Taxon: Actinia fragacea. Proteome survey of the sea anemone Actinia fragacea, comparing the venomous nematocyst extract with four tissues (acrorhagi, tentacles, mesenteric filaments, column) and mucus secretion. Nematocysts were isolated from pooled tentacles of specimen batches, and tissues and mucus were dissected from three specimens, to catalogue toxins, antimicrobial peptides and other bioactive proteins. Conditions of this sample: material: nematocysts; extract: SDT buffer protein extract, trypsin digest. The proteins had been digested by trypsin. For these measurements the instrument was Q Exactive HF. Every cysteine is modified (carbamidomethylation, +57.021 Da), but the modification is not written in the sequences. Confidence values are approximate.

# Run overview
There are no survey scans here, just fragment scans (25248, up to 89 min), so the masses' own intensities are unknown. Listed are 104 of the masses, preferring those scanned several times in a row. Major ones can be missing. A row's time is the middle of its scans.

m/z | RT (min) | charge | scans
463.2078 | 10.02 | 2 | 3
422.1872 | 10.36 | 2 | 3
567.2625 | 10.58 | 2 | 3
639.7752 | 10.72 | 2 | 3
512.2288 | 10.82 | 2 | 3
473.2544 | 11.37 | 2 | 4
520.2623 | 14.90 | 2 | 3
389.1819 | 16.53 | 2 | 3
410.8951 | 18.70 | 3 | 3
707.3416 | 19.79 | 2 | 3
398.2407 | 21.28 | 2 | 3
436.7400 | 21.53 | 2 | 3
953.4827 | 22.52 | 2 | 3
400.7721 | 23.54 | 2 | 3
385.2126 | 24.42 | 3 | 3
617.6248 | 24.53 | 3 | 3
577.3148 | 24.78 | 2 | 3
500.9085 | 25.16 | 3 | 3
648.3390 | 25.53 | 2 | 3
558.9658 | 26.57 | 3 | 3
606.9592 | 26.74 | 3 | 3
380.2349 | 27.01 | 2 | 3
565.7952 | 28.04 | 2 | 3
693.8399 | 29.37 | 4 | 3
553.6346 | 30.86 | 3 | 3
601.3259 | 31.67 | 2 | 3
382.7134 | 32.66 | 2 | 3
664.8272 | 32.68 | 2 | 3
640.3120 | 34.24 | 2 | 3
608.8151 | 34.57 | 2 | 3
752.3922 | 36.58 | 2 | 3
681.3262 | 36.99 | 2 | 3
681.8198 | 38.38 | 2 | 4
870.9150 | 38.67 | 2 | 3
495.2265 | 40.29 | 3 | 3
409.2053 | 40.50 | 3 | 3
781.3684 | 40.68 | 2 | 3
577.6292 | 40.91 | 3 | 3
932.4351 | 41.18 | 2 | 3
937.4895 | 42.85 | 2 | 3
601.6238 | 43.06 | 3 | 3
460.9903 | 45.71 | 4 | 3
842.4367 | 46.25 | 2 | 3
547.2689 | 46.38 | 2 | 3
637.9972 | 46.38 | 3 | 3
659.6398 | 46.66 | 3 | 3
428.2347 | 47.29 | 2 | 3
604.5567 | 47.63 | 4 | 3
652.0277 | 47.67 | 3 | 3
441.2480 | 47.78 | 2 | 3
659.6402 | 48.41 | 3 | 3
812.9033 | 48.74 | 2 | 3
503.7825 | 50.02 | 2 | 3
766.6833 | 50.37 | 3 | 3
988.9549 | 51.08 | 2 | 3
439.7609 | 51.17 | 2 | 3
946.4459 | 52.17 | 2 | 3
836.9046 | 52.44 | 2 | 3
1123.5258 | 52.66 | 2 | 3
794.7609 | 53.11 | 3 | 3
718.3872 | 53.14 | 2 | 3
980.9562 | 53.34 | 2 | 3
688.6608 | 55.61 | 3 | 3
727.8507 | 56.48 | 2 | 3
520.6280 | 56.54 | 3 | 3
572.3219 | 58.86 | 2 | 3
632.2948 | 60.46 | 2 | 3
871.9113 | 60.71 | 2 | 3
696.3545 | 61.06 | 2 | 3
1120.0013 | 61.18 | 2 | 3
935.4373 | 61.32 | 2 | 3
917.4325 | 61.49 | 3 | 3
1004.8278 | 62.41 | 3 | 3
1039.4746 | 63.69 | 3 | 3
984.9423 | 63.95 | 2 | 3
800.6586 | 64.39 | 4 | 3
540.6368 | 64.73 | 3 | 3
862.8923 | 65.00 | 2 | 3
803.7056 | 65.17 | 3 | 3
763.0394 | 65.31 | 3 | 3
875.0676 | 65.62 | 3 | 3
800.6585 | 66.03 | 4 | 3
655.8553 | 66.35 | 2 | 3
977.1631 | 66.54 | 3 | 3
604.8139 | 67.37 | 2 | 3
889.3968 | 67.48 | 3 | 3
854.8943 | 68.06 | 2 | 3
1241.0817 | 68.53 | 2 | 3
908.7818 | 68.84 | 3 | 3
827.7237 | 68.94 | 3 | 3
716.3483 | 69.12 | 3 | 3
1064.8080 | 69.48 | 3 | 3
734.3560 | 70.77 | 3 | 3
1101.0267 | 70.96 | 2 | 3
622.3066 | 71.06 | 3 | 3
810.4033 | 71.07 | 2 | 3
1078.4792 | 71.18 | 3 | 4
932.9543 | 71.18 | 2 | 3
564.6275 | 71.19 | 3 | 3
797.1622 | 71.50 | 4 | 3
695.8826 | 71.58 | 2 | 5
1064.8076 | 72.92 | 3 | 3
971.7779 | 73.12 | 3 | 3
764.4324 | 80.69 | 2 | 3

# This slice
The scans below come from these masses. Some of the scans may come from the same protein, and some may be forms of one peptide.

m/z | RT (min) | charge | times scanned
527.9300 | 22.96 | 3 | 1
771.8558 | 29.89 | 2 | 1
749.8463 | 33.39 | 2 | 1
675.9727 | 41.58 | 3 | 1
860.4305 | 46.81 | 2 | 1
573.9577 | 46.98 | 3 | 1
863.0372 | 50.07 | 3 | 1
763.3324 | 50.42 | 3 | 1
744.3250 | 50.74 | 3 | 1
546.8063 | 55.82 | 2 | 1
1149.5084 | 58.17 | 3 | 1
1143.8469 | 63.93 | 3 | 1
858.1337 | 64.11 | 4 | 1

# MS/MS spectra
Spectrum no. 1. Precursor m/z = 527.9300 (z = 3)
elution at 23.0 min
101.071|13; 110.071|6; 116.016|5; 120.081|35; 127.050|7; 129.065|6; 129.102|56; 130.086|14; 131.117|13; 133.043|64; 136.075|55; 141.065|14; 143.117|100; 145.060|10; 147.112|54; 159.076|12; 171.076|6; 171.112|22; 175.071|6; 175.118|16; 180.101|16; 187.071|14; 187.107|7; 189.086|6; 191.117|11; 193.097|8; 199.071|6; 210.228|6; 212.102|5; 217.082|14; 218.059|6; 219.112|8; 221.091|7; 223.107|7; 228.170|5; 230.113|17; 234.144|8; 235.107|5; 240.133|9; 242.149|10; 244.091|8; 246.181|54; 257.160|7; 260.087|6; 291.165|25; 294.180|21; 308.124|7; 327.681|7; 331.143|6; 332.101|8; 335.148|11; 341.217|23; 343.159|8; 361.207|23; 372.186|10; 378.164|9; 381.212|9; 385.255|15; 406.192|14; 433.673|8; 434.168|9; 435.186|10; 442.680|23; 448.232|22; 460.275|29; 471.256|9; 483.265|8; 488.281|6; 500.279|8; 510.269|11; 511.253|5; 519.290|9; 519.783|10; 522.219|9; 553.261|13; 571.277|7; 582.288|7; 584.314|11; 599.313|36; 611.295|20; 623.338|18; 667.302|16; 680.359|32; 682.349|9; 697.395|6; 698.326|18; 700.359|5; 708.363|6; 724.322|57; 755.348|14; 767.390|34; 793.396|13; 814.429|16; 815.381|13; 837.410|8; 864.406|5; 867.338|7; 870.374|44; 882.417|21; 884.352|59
Best hit: KQDVGATDSGYVDVK (prob. 0.99)
Explained peaks: 101.07 -> Imm-Q, 120.08 -> b2-H2O++, 129.10 -> y1-H2O, 130.09 -> y1-NH3, 136.08 -> Imm-Y, 147.11 -> y1, 212.10 -> GAT-H2O internal, 228.17 -> y2-H2O, 230.11 -> GAT internal, 240.13 -> b2-NH3, 246.18 -> y2, 257.16 -> b2, 260.09 -> DSG internal, 308.12 -> SGY internal, 343.16 -> QDV internal, 361.21 -> y3, 372.19 -> b3, 378.16 -> YVD internal, 435.19 -> GYVD internal, 460.28 -> y4, 471.26 -> b4, 510.27 -> b5-H2O, 511.25 -> b5-NH3, 582.29 -> b6-NH3, 599.31 -> b6, 611.30 -> b12++, 623.34 -> y5, 680.36 -> y6, 682.35 -> b7-H2O, 700.36 -> b7, 767.39 -> y7, 815.38 -> b8, 864.41 -> y8-H2O, 882.42 -> y8

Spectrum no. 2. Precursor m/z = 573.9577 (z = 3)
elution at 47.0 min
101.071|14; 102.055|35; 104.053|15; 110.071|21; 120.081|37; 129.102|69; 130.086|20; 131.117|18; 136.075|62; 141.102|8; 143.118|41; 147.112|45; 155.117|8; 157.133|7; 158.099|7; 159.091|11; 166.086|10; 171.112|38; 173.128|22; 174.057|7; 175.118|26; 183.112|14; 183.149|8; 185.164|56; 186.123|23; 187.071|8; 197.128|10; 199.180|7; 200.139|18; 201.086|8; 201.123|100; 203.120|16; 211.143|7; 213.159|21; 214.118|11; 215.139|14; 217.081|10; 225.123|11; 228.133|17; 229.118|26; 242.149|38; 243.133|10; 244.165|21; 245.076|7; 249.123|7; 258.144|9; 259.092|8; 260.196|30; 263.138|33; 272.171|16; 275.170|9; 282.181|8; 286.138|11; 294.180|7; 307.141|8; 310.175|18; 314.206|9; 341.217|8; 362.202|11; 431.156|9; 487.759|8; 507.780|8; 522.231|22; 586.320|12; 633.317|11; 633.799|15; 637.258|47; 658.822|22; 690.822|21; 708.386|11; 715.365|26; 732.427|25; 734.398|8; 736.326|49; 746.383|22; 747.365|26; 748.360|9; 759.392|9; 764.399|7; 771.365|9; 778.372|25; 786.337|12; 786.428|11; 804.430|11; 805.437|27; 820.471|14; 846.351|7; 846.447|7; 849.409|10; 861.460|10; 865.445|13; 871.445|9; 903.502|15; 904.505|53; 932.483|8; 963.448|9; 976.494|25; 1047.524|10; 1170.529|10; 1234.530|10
Best hit: LVSLSEQNLVDCSQK (prob. 0.99)
Explained peaks: 101.07 -> Imm-Q, 102.06 -> Imm-E, 129.10 -> y1-H2O, 130.09 -> y1-NH3, 147.11 -> y1, 185.16 -> a2, 213.16 -> b2, 258.14 -> y2-NH3, 275.17 -> y2, 282.18 -> b3-H2O, 362.20 -> y3, 522.23 -> y4, 637.26 -> y5, 736.33 -> y6, 849.41 -> y7, 871.45 -> b8, 963.45 -> y8

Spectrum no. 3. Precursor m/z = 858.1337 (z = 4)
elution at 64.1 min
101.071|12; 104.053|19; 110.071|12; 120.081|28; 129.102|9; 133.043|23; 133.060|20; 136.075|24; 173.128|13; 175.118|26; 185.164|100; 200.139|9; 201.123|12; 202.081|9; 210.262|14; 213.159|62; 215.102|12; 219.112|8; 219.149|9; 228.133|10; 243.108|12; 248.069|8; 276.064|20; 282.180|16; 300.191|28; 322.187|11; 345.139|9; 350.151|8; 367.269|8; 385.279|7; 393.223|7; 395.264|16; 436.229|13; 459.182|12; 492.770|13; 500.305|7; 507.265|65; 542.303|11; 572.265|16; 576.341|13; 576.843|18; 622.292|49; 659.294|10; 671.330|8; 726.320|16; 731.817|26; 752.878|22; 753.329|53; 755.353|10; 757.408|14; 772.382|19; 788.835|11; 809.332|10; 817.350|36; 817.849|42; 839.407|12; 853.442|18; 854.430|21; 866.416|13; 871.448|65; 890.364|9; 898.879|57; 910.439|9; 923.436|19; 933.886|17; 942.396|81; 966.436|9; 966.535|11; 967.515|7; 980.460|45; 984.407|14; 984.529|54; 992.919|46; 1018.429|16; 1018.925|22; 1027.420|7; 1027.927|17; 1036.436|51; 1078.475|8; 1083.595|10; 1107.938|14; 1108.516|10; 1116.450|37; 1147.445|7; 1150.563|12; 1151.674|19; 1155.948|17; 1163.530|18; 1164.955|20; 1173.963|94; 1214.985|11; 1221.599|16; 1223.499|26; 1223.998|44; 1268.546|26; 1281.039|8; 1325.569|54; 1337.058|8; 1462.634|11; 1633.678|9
Best hit: LVSLSEQNLVDCSTSYGNHGCQGGLMDNAFR (prob. 0.99)
Explained peaks: 101.07 -> Imm-Q, 104.05 -> Imm-M, 110.07 -> Imm-H, 120.08 -> Imm-F, 133.04 -> Imm-C(cam), 136.08 -> Imm-Y, 173.13 -> SL-CO internal, 175.12 -> y1, 185.16 -> a2, 200.14 -> NL-CO internal, 201.12 -> SL internal, 213.16 -> b2, 215.10 -> VD internal, 219.11 -> AF internal, 228.13 -> NL internal, 243.11 -> QN internal, 248.07 -> CS internal, 276.06 -> DC internal, 282.18 -> b3-H2O, 300.19 -> b3, 322.19 -> y2, 345.14 -> SEQ internal, 393.22 -> y3, 395.26 -> b4-H2O, 459.18 -> SEQN internal, 500.31 -> b5, 507.27 -> y4, 622.29 -> y5, 731.82 -> y13++, 753.33 -> y6, 757.41 -> b7, 788.84 -> y14++, 817.35 -> y15++, 817.85 -> y15++ isotope, 853.44 -> b8-H2O, 854.43 -> b8-NH3, 866.42 -> y7, 871.45 -> b8, 890.36 -> y16-NH3++, 898.88 -> y16++, 923.44 -> y8, 933.89 -> y17-NH3++, 942.40 -> y17++, 980.46 -> y9, 984.41 -> y18-NH3++, 984.53 -> b9, 992.92 -> y18++, 1027.93 -> y19-NH3++, 1036.44 -> y19++, 1083.60 -> b10, 1107.94 -> y20-NH3++, 1108.52 -> y10, 1116.45 -> y20++, 1164.96 -> y21-H2O++, 1173.96 -> y21++, 1214.99 -> y22-NH3++, 1223.50 -> y22++, 1224.00 -> y22++ isotope, 1268.55 -> y11, 1325.57 -> y12, 1337.06 -> y24++, 1462.63 -> y13, 1633.68 -> y15

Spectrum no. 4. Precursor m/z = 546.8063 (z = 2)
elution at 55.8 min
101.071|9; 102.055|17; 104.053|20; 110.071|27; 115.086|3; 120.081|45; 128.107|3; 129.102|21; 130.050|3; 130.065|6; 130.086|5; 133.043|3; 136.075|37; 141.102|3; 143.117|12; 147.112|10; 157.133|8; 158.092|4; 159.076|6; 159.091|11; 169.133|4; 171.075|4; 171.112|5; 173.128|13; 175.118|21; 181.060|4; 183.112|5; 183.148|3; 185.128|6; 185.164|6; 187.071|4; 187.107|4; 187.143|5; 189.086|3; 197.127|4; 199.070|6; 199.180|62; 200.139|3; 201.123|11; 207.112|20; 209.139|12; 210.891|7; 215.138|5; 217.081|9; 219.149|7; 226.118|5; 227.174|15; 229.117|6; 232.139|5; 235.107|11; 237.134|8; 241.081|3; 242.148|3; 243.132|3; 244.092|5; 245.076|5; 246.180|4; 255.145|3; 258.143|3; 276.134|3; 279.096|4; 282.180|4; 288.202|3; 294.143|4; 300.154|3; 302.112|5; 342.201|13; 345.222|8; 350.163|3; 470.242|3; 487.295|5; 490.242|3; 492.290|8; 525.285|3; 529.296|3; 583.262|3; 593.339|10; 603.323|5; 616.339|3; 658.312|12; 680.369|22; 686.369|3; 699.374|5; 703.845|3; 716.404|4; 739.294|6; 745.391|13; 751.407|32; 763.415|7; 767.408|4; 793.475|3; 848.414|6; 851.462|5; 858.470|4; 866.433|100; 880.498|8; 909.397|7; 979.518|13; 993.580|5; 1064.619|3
Best hit: LLDASTFIGR (prob. 0.99)
Explained peaks: 120.08 -> Imm-F, 158.09 -> y1-NH3, 175.12 -> y1, 199.18 -> a2, 227.17 -> b2, 232.14 -> y2, 300.15 -> LDA internal, 342.20 -> b3, 345.22 -> y3, 492.29 -> y4, 593.34 -> y5, 680.37 -> y6, 751.41 -> y7, 866.43 -> y8, 979.52 -> y9

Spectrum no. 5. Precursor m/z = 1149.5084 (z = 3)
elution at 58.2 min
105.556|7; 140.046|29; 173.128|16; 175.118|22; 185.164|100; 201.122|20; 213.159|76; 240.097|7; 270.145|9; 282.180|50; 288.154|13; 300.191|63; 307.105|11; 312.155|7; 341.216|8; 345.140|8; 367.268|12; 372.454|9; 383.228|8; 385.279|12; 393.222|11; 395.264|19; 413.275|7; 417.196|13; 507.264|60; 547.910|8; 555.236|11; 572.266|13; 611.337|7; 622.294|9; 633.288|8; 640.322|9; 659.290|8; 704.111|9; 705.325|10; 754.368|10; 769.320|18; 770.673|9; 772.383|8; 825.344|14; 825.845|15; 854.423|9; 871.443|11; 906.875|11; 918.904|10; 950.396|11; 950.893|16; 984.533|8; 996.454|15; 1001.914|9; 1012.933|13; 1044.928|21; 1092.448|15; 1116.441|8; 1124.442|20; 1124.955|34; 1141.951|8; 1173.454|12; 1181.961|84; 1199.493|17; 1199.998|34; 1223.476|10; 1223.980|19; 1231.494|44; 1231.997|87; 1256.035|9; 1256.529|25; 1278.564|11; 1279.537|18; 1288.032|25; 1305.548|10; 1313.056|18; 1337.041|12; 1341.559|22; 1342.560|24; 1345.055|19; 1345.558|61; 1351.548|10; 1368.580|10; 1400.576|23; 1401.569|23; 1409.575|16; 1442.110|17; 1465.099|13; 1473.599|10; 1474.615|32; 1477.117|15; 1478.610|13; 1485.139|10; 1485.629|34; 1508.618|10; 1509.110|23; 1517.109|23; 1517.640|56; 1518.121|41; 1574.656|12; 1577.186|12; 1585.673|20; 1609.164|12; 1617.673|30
Best hit: LVSLSEQNLVDCSTSYGNHGCQGGLM[Oxidation]DNAFR isolated at M+1 (prob. 0.85); else other (prob. 0.15)
Explained peaks: 173.13 -> SL-CO internal, 175.12 -> y1, 185.16 -> a2, 201.12 -> SL internal, 213.16 -> b2, 270.15 -> SLS-H2O internal, 282.18 -> b3-H2O, 288.15 -> SLS internal, 300.19 -> b3, 345.14 -> SEQ internal, 385.28 -> a4, 393.22 -> y3, 395.26 -> b4-H2O, 413.28 -> b4, 417.20 -> SLSE internal, 507.26 -> y4, 611.34 -> b6-H2O, 622.29 -> y5, 705.33 -> y6-CH4SO, 769.32 -> y6, 825.34 -> y15++, 825.85 -> y15++ isotope, 854.42 -> b8-NH3, 871.44 -> b8, 906.88 -> y16++, 950.40 -> y17++, 950.89 -> y17++ isotope, 984.53 -> b9, 996.45 -> y9, 1092.45 -> y20-CH4SO++, 1124.44 -> y20++, 1173.45 -> y21-NH3++, 1181.96 -> y21++, 1199.49 -> y22-CH4SO++, 1200.00 -> y22-CH4SO++ isotope, 1231.49 -> y22++, 1232.00 -> y22++ isotope, 1256.04 -> y23-CH4SO++, 1256.53 -> y23-CH4SO++ isotope, 1279.54 -> y23-NH3++, 1288.03 -> y23++, 1313.06 -> y24-CH4SO++, 1341.56 -> y12, 1342.56 -> y12 isotope, 1345.06 -> y24++, 1345.56 -> y24++ isotope, 1400.58 -> y25-NH3++, 1465.10 -> y26-NH3++, 1473.60 -> y26++, 1478.61 -> y13, 1508.62 -> y27-NH3++, 1509.11 -> y27-NH3++ isotope, 1517.11 -> y27++, 1518.12 -> b28-H2O++, 1574.66 -> y14-H2O, 1585.67 -> y15-CH4SO

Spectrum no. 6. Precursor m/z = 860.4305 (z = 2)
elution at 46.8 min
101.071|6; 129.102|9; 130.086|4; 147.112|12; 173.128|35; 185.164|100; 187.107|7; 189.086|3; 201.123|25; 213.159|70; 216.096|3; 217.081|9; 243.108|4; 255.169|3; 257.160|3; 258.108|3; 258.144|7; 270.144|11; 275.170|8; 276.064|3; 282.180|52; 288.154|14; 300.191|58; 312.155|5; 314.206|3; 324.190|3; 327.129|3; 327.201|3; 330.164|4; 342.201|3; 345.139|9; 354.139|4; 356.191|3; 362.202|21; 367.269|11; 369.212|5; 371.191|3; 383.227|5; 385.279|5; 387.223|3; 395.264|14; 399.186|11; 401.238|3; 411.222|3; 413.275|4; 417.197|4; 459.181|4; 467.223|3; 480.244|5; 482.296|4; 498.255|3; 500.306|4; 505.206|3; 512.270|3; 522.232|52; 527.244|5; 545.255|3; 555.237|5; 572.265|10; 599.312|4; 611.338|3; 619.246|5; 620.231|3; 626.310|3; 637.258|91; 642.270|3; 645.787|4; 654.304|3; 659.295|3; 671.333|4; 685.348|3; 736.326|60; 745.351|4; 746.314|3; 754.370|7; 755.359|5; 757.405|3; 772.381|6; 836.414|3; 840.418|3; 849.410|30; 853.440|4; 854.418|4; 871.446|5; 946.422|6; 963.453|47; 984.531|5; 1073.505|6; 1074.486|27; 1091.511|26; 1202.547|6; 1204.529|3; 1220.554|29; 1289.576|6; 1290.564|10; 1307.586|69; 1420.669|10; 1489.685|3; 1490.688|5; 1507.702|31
Same neutral mass as scan 2, in a different charge state and at about the same time. Recurring here: that scan's y1, y2, y3, y4, y5, y6, y7 and y8.
Best hit: LVSLSEQNLVDCSQK (prob. 0.99)
Explained peaks: 101.07 -> Imm-Q, 129.10 -> y1-H2O, 130.09 -> y1-NH3, 147.11 -> y1, 173.13 -> SL-CO internal, 185.16 -> a2, 187.11 -> VS internal, 189.09 -> SE-CO internal, 201.12 -> SL internal, 213.16 -> b2, 216.10 -> SQ internal, 217.08 -> SE internal, 243.11 -> QN internal, 257.16 -> y2-H2O, 258.11 -> EQ internal, 258.14 -> y2-NH3, 270.14 -> SLS-H2O internal, 275.17 -> y2, 276.06 -> DC internal, 282.18 -> b3-H2O, 288.15 -> SLS internal, 300.19 -> b3, 312.16 -> LSE-H2O internal, 327.13 -> SEQ-H2O internal, 327.20 -> NLV internal, 330.16 -> LSE internal, 345.14 -> SEQ internal, 356.19 -> QNL internal, 362.20 -> y3, 385.28 -> a4, 387.22 -> VSLS internal, 395.26 -> b4-H2O, 413.28 -> b4, 417.20 -> SLSE internal, 459.18 -> SEQN internal, 482.30 -> b5-H2O, 500.31 -> b5, 505.21 -> y4-NH3, 522.23 -> y4, 611.34 -> b6-H2O, 619.25 -> y5-H2O, 620.23 -> y5-NH3, 637.26 -> y5, 645.79 -> y11-NH3++, 736.33 -> y6, 745.35 -> y13-H2O++, 757.41 -> b7, 849.41 -> y7, 853.44 -> b8-H2O, 854.42 -> b8-NH3, 871.45 -> b8, 946.42 -> y8-NH3, 963.45 -> y8, 984.53 -> b9, 1073.51 -> y9-H2O, 1074.49 -> y9-NH3, 1091.51 -> y9, 1202.55 -> y10-H2O, 1220.55 -> y10, 1289.58 -> y11-H2O, 1290.56 -> y11-NH3, 1307.59 -> y11, 1420.67 -> y12, 1489.69 -> y13-H2O, 1490.69 -> y13-H2O isotope, 1507.70 -> y13

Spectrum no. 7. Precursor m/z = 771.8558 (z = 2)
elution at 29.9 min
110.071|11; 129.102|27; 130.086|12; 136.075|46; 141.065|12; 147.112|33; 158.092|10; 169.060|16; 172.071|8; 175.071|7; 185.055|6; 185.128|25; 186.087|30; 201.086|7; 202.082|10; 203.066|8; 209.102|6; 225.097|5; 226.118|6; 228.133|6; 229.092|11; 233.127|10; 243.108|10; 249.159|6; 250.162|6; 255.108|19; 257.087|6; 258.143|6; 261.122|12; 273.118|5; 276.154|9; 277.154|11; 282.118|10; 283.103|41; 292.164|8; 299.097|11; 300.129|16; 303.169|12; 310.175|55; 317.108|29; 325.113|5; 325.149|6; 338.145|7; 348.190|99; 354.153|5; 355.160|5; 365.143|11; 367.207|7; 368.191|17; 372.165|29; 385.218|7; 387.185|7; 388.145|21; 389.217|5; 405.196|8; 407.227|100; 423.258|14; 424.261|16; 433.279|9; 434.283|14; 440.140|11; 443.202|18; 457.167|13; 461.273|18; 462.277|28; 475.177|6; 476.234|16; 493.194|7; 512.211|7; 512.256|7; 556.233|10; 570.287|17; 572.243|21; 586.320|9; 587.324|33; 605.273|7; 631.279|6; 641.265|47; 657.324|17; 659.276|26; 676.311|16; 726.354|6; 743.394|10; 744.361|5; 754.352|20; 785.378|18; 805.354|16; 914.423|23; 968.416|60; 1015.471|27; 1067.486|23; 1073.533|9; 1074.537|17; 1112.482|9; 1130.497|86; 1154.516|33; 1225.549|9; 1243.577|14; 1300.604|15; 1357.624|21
Best hit: ANGGIDTEQSYPYK (prob. 0.99)
Explained peaks: 129.10 -> y1-H2O, 130.09 -> y1-NH3, 136.08 -> Imm-Y, 147.11 -> y1, 158.09 -> a2, 169.06 -> b2-NH3, 186.09 -> b2, 225.10 -> b3-H2O, 228.13 -> GGI internal, 229.09 -> NGG internal, 243.11 -> b3, 282.12 -> b4-H2O, 283.10 -> b4-NH3, 292.16 -> y2-H2O, 300.13 -> b4, 310.18 -> y2, 387.19 -> GIDT internal, 389.22 -> y3-H2O, 407.23 -> y3, 570.29 -> y4, 657.32 -> y5, 785.38 -> y6, 914.42 -> y7, 1015.47 -> y8, 1112.48 -> y9-H2O, 1130.50 -> y9, 1243.58 -> y10, 1300.60 -> y11, 1357.62 -> y12
Probable second peptide in the scan: DSNASVYEAEAEEK, 2+, precursor 771.33. Ions: 203.07 -> b2, 276.15 -> y2, 317.11 -> b3, 388.15 -> b4, 405.20 -> y3, 475.18 -> b5, 476.23 -> y4, 605.27 -> y5, 676.31 -> y6, 805.35 -> y7, 968.42 -> y8, 1067.49 -> y9, 1154.52 -> y10, 1225.55 -> y11

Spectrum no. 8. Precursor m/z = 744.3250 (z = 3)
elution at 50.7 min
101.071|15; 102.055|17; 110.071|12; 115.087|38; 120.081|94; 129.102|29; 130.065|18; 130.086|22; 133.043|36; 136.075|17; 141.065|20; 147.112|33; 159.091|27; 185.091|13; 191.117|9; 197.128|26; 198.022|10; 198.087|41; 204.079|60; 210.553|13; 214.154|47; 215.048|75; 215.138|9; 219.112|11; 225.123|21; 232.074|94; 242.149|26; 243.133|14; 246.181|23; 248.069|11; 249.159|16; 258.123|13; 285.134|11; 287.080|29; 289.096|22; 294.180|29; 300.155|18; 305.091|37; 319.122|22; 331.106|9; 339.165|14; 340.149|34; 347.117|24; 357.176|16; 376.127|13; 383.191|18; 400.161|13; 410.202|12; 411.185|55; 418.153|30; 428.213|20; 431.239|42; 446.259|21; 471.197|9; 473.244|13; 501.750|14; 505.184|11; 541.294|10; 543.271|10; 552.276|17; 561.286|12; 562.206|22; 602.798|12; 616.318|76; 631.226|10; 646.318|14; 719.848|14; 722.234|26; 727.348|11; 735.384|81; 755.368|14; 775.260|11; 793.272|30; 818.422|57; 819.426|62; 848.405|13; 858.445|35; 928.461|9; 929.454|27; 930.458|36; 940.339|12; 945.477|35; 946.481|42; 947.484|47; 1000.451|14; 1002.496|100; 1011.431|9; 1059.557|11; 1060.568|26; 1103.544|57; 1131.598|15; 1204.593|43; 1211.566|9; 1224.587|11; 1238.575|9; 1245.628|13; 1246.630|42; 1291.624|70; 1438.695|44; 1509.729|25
Best hit: ACGSCWAFSTTGSLEGQHFK (prob. 0.99)
Explained peaks: 101.07 -> Imm-Q, 102.06 -> Imm-E, 110.07 -> Imm-H, 120.08 -> Imm-F, 129.10 -> y1-H2O, 130.09 -> y1-NH3, 133.04 -> Imm-C(cam), 147.11 -> y1, 159.09 -> Imm-W, 191.12 -> AF-CO internal, 204.08 -> a2, 215.14 -> LE-CO internal, 219.11 -> AF internal, 225.12 -> LE-H2O internal, 232.07 -> b2, 243.13 -> LE internal, 248.07 -> SC internal, 258.12 -> WA internal, 285.13 -> HF internal, 287.08 -> CGS-H2O internal, 289.10 -> b3, 294.18 -> y2, 300.16 -> LEG internal, 305.09 -> CGS internal, 319.12 -> CW-CO internal, 347.12 -> CW internal, 376.13 -> b4, 418.15 -> CWA internal, 431.24 -> y3, 473.24 -> y8++, 501.75 -> y9++, 505.18 -> SCWA internal, 543.27 -> y10-H2O++, 552.28 -> y10++, 602.80 -> y11++, 616.32 -> y5, 646.32 -> y12++, 719.85 -> y13++, 722.23 -> b6, 727.35 -> y6-H2O, 755.37 -> y14++, 775.26 -> b7-H2O, 793.27 -> b7, 848.41 -> y15++, 858.45 -> y7, 940.34 -> b8, 945.48 -> y8, 1000.45 -> y18++, 1002.50 -> y9, 1103.54 -> y10, 1204.59 -> y11, 1291.62 -> y12, 1438.70 -> y13, 1509.73 -> y14
Probable second peptide in the scan: QLDALQGSLDAEVK, 2+, precursor 743.89. Ions: 242.15 -> b2, 246.18 -> y2, 357.18 -> b3, 428.21 -> b4, 446.26 -> y4, 541.29 -> b5, 561.29 -> y5, 818.42 -> y8, 946.48 -> y9, 1245.63 -> y12

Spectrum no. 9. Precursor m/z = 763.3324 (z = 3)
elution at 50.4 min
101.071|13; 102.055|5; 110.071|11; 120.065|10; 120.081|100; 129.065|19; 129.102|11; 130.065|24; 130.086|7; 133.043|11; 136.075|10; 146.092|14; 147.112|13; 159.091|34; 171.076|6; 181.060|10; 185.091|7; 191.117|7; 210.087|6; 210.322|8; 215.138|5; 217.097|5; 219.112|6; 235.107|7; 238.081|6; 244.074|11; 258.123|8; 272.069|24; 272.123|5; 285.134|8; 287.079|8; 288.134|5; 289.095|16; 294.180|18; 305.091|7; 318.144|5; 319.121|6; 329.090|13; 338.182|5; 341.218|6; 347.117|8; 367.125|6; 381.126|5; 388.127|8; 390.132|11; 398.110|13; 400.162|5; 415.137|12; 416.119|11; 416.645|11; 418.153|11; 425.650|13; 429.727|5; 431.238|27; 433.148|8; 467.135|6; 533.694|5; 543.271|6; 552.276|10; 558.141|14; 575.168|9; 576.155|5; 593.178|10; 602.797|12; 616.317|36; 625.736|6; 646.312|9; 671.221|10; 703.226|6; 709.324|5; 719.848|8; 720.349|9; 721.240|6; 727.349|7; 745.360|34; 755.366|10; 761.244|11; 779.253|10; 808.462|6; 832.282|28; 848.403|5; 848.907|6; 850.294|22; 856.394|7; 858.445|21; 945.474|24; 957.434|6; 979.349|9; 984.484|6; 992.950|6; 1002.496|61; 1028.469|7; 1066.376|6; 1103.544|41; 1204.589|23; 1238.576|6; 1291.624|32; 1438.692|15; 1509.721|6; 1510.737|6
Best hit: QCGSCWAFSTTGSLEGQHFK (prob. 0.99)
Explained peaks: 101.07 -> a1, 102.06 -> Imm-E, 110.07 -> Imm-H, 120.08 -> Imm-F, 129.10 -> y1-H2O, 130.09 -> y1-NH3, 133.04 -> Imm-C(cam), 147.11 -> y1, 159.09 -> Imm-W, 191.12 -> AF-CO internal, 217.10 -> FS-H2O internal, 219.11 -> AF internal, 235.11 -> FS internal, 258.12 -> WA internal, 272.07 -> b2-NH3, 285.13 -> HF internal, 287.08 -> CGS-H2O internal, 289.10 -> b2, 294.18 -> y2, 305.09 -> CGS internal, 319.12 -> CW-CO internal, 329.09 -> b3-NH3, 347.12 -> CW internal, 415.14 -> b4-H2O, 416.12 -> b4-NH3, 418.15 -> CWA internal, 429.73 -> y7++, 431.24 -> y3, 433.15 -> b4, 543.27 -> y10-H2O++, 552.28 -> y10++, 575.17 -> b5-H2O, 576.16 -> b5-NH3, 593.18 -> b5, 602.80 -> y11++, 616.32 -> y5, 646.31 -> y12++, 719.85 -> y13++, 720.35 -> y13++ isotope, 727.35 -> y6-H2O, 745.36 -> y6, 755.37 -> y14++, 761.24 -> b6-H2O, 779.25 -> b6, 832.28 -> b7-H2O, 848.40 -> y15++, 848.91 -> y15++ isotope, 850.29 -> b7, 858.45 -> y7, 945.47 -> y8, 979.35 -> b8-H2O, 984.48 -> y9-H2O, 1002.50 -> y9, 1066.38 -> b9-H2O, 1103.54 -> y10, 1204.59 -> y11, 1291.62 -> y12, 1438.69 -> y13, 1509.72 -> y14

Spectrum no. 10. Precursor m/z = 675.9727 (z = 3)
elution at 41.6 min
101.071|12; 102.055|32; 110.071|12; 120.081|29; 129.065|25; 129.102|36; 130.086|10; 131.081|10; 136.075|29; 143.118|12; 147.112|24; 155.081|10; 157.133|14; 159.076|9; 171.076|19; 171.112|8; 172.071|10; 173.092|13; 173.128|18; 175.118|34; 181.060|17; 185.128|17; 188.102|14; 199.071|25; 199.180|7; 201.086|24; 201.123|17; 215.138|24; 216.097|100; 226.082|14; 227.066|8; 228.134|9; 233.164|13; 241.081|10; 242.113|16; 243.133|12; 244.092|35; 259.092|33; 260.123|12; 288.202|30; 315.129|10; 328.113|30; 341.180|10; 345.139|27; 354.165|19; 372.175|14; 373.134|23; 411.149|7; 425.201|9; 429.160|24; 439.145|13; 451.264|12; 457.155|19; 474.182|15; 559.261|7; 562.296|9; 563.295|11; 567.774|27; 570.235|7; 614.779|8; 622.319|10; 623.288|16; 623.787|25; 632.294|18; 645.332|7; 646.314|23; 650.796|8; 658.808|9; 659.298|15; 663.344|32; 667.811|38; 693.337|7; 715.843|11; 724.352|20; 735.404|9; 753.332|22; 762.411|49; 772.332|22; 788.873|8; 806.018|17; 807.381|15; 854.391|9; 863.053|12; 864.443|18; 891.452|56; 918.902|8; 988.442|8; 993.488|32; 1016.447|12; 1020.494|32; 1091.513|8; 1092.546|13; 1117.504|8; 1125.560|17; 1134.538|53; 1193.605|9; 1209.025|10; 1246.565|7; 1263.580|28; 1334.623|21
Best hit: unidentified

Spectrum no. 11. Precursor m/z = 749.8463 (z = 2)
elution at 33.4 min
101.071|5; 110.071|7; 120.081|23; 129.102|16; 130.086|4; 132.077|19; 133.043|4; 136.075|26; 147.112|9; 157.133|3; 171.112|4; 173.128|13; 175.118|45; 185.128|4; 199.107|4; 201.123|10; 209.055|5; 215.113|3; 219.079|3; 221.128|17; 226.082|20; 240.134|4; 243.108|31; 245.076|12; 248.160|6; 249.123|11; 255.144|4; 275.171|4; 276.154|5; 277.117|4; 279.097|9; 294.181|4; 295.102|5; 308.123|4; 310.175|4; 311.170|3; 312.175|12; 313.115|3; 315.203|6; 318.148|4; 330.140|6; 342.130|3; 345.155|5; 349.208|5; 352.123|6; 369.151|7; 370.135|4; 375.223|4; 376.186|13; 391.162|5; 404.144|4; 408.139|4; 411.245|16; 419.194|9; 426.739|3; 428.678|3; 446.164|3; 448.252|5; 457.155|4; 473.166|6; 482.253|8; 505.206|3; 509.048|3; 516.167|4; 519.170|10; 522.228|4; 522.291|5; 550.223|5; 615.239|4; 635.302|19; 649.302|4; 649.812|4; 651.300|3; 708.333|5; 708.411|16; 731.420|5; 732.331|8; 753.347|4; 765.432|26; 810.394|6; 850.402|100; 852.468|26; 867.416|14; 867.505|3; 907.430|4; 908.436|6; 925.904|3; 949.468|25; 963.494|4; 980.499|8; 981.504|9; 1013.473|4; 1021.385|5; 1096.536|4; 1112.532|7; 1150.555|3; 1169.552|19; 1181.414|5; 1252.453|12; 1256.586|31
Best hit: NQSGYVPSNYVDR (prob. 0.99)
Explained peaks: 101.07 -> Imm-Q, 136.08 -> Imm-Y, 175.12 -> y1, 215.11 -> a2, 226.08 -> b2-NH3, 243.11 -> b2, 308.12 -> SGY internal, 313.12 -> b3-NH3, 330.14 -> b3, 369.15 -> b4-H2O, 370.14 -> b4-NH3, 522.23 -> a5, 550.22 -> b5, 753.35 -> y6, 850.40 -> y7, 949.47 -> y8, 1112.53 -> y9, 1169.55 -> y10, 1256.59 -> y11

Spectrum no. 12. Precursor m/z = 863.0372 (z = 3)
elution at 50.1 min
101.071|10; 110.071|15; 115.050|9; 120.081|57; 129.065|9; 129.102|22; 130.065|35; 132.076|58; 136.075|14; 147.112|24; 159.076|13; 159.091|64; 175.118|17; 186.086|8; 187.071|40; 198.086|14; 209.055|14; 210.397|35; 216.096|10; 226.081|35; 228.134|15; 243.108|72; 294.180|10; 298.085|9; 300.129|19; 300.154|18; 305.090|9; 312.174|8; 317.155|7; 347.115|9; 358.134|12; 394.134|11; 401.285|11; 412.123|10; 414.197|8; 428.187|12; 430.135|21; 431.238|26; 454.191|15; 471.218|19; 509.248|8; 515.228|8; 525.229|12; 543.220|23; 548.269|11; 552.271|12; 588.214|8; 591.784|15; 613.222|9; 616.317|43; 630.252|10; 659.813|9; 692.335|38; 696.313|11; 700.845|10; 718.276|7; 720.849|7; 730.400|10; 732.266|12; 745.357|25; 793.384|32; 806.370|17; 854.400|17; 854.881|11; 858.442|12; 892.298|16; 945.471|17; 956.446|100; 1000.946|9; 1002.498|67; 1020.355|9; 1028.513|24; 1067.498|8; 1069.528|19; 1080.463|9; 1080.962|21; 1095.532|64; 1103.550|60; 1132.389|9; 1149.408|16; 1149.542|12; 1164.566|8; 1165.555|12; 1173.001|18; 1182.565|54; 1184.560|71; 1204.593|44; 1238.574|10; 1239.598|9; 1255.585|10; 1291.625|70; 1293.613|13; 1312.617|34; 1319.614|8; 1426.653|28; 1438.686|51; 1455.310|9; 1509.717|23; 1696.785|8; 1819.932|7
Against scan 9, this peptide measures about 299.11 Da heavier. Shared peaks include that scan's y8, y9, y10, y10++, y11, y12, y13 and y14. Moved by the same mass: scan 9's b2 to 588.21 (b5 here), b4 to 732.27 (b7 here), b5 to 892.30 (b8 here), b7 to 1149.41 (b10 here).
Best hit: NQGQCGSCWAFSTTGSLEGQHFK (prob. 0.99)
Explained peaks: 101.07 -> Imm-Q, 110.07 -> Imm-H, 120.08 -> Imm-F, 129.10 -> y1-H2O, 147.11 -> y1, 159.08 -> TG internal, 159.09 -> Imm-W, 186.09 -> QG internal, 187.07 -> EG internal, 226.08 -> b2-NH3, 243.11 -> b2, 294.18 -> y2, 300.13 -> b3, 300.15 -> y5-NH3++, 305.09 -> CGS internal, 347.12 -> CW internal, 428.19 -> b4, 431.24 -> y3, 552.27 -> y10++, 588.21 -> b5, 616.32 -> y5, 732.27 -> b7, 745.36 -> y6, 858.44 -> y7, 892.30 -> b8, 945.47 -> y8, 1002.50 -> y9, 1080.46 -> y19++, 1080.96 -> y19++ isotope, 1103.55 -> y10, 1132.39 -> b10-NH3, 1149.41 -> b10, 1173.00 -> y21++, 1204.59 -> y11, 1291.63 -> y12, 1438.69 -> y13, 1509.72 -> y14

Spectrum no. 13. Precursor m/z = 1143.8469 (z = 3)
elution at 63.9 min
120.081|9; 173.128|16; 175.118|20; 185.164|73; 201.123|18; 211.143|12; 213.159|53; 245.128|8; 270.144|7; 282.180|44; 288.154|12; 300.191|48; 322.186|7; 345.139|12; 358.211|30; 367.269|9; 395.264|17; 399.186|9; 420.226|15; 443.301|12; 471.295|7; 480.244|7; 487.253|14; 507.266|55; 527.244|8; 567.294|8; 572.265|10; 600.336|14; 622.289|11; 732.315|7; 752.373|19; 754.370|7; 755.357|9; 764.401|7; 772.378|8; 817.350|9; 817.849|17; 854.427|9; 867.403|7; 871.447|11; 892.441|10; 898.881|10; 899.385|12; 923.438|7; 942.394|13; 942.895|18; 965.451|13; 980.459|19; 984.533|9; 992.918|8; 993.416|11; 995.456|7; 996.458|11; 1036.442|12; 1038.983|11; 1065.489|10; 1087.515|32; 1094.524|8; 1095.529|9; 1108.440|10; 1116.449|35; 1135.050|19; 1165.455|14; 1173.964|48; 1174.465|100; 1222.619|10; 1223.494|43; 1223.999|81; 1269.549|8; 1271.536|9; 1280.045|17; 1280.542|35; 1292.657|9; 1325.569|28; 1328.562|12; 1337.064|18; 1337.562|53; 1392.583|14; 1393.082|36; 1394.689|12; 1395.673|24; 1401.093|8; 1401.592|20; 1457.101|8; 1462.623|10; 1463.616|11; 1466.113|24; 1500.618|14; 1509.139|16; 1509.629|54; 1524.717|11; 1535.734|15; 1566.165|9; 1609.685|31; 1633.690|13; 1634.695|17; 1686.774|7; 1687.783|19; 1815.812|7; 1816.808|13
Same neutral mass as scan 3, at another charge and at about the same time. Recurring here: scan 3's y16++, y17++, y18++, y19++, y20++, y21++, y22++ and y24++.
Best hit: LVSLSEQNLVDCSTSYGNHGCQGGLMDNAFR (prob. 0.99)
Explained peaks: 120.08 -> Imm-F, 173.13 -> SL-CO internal, 175.12 -> y1, 185.16 -> a2, 201.12 -> SL internal, 213.16 -> b2, 270.14 -> SLS-H2O internal, 282.18 -> b3-H2O, 288.15 -> SLS internal, 300.19 -> b3, 322.19 -> y2, 345.14 -> SEQ internal, 395.26 -> b4-H2O, 507.27 -> y4, 622.29 -> y5, 817.35 -> y15++, 817.85 -> y15++ isotope, 854.43 -> b8-NH3, 871.45 -> b8, 898.88 -> y16++, 899.39 -> y16++ isotope, 923.44 -> y8, 942.39 -> y17++, 942.90 -> y17++ isotope, 980.46 -> y9, 984.53 -> b9, 992.92 -> y18++, 993.42 -> y18++ isotope, 1036.44 -> y19++, 1116.45 -> y20++, 1165.46 -> y21-NH3++, 1173.96 -> y21++, 1174.47 -> y21++ isotope, 1223.49 -> y22++, 1224.00 -> y22++ isotope, 1271.54 -> y23-NH3++, 1280.05 -> y23++, 1280.54 -> y23++ isotope, 1325.57 -> y12, 1337.06 -> y24++, 1337.56 -> y24++ isotope, 1392.58 -> y25-NH3++, 1393.08 -> y25-NH3++ isotope, 1401.09 -> y25++, 1401.59 -> y25++ isotope, 1457.10 -> y26-NH3++, 1462.62 -> y13, 1463.62 -> y13 isotope, 1500.62 -> y27-NH3++, 1509.14 -> y27++, 1509.63 -> y27++ isotope, 1633.69 -> y15, 1634.70 -> y15 isotope
Probable second peptide in the scan: LPFIEYEGDKVQDANFCIK, 2+, precursor 1143.56. Ions: 211.14 -> b2, 358.21 -> b3, 420.23 -> y3, 471.30 -> b4, 567.29 -> y4, 600.34 -> b5, 752.37 -> y6, 867.40 -> y7, 892.44 -> b7, 995.46 -> y8, 1094.52 -> y9, 1222.62 -> y10, 1686.77 -> y14, 1815.81 -> y15

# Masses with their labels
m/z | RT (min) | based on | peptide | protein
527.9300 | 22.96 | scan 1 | KQDVGATDSGYVDVK | Cathepsin L1-like (A0A6P8J027)
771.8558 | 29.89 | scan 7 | ANGGIDTEQSYPYK | a variant or close relative of Cathepsin L1-like (A0A6P8J027)
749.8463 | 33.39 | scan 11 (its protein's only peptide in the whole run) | NQSGYVPSNYVDR | Cytoplasmic protein NCK2-like (A0A6P8H8M0) (rests on one peptide)
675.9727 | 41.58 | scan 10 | unlabelled | -
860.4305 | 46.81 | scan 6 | LVSLSEQNLVDCSQK | Cathepsin L1-like (A0A6P8J027)
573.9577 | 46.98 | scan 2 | LVSLSEQNLVDCSQK | Cathepsin L1-like (A0A6P8J027)
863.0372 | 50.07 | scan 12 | NQGQCGSCWAFSTTGSLEGQHFK | a variant or close relative of Cathepsin L1-like (A0A6P8J027)
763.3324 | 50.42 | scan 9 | QCGSCWAFSTTGSLEGQHFK | a variant or close relative of Cathepsin L1-like (A0A6P8J027)
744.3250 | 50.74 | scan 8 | ACGSCWAFSTTGSLEGQHFK | Cathepsin L1-like (A0A6P8J027)
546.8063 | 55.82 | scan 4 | LLDASTFIGR | Adenylosuccinate lyase (A0A6P8IJY9)
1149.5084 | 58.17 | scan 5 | LVSLSEQNLVDCSTSYGNHGCQGGLM[Oxidation]DNAFR isolated at M+1 | a variant or close relative of Cathepsin L1-like (A0A6P8J027)
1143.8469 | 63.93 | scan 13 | LVSLSEQNLVDCSTSYGNHGCQGGLMDNAFR | a variant or close relative of Cathepsin L1-like (A0A6P8J027)
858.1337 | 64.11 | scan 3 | LVSLSEQNLVDCSTSYGNHGCQGGLMDNAFR | a variant or close relative of Cathepsin L1-like (A0A6P8J027)

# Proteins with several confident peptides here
- Scans 1, 2, 3, 5, 6, 7, 8, 9, 12 and 13: 7 peptides of Cathepsin L1-like (LOC116305713, A0A6P8J027, Actinia tenebrosa) or of its close relatives.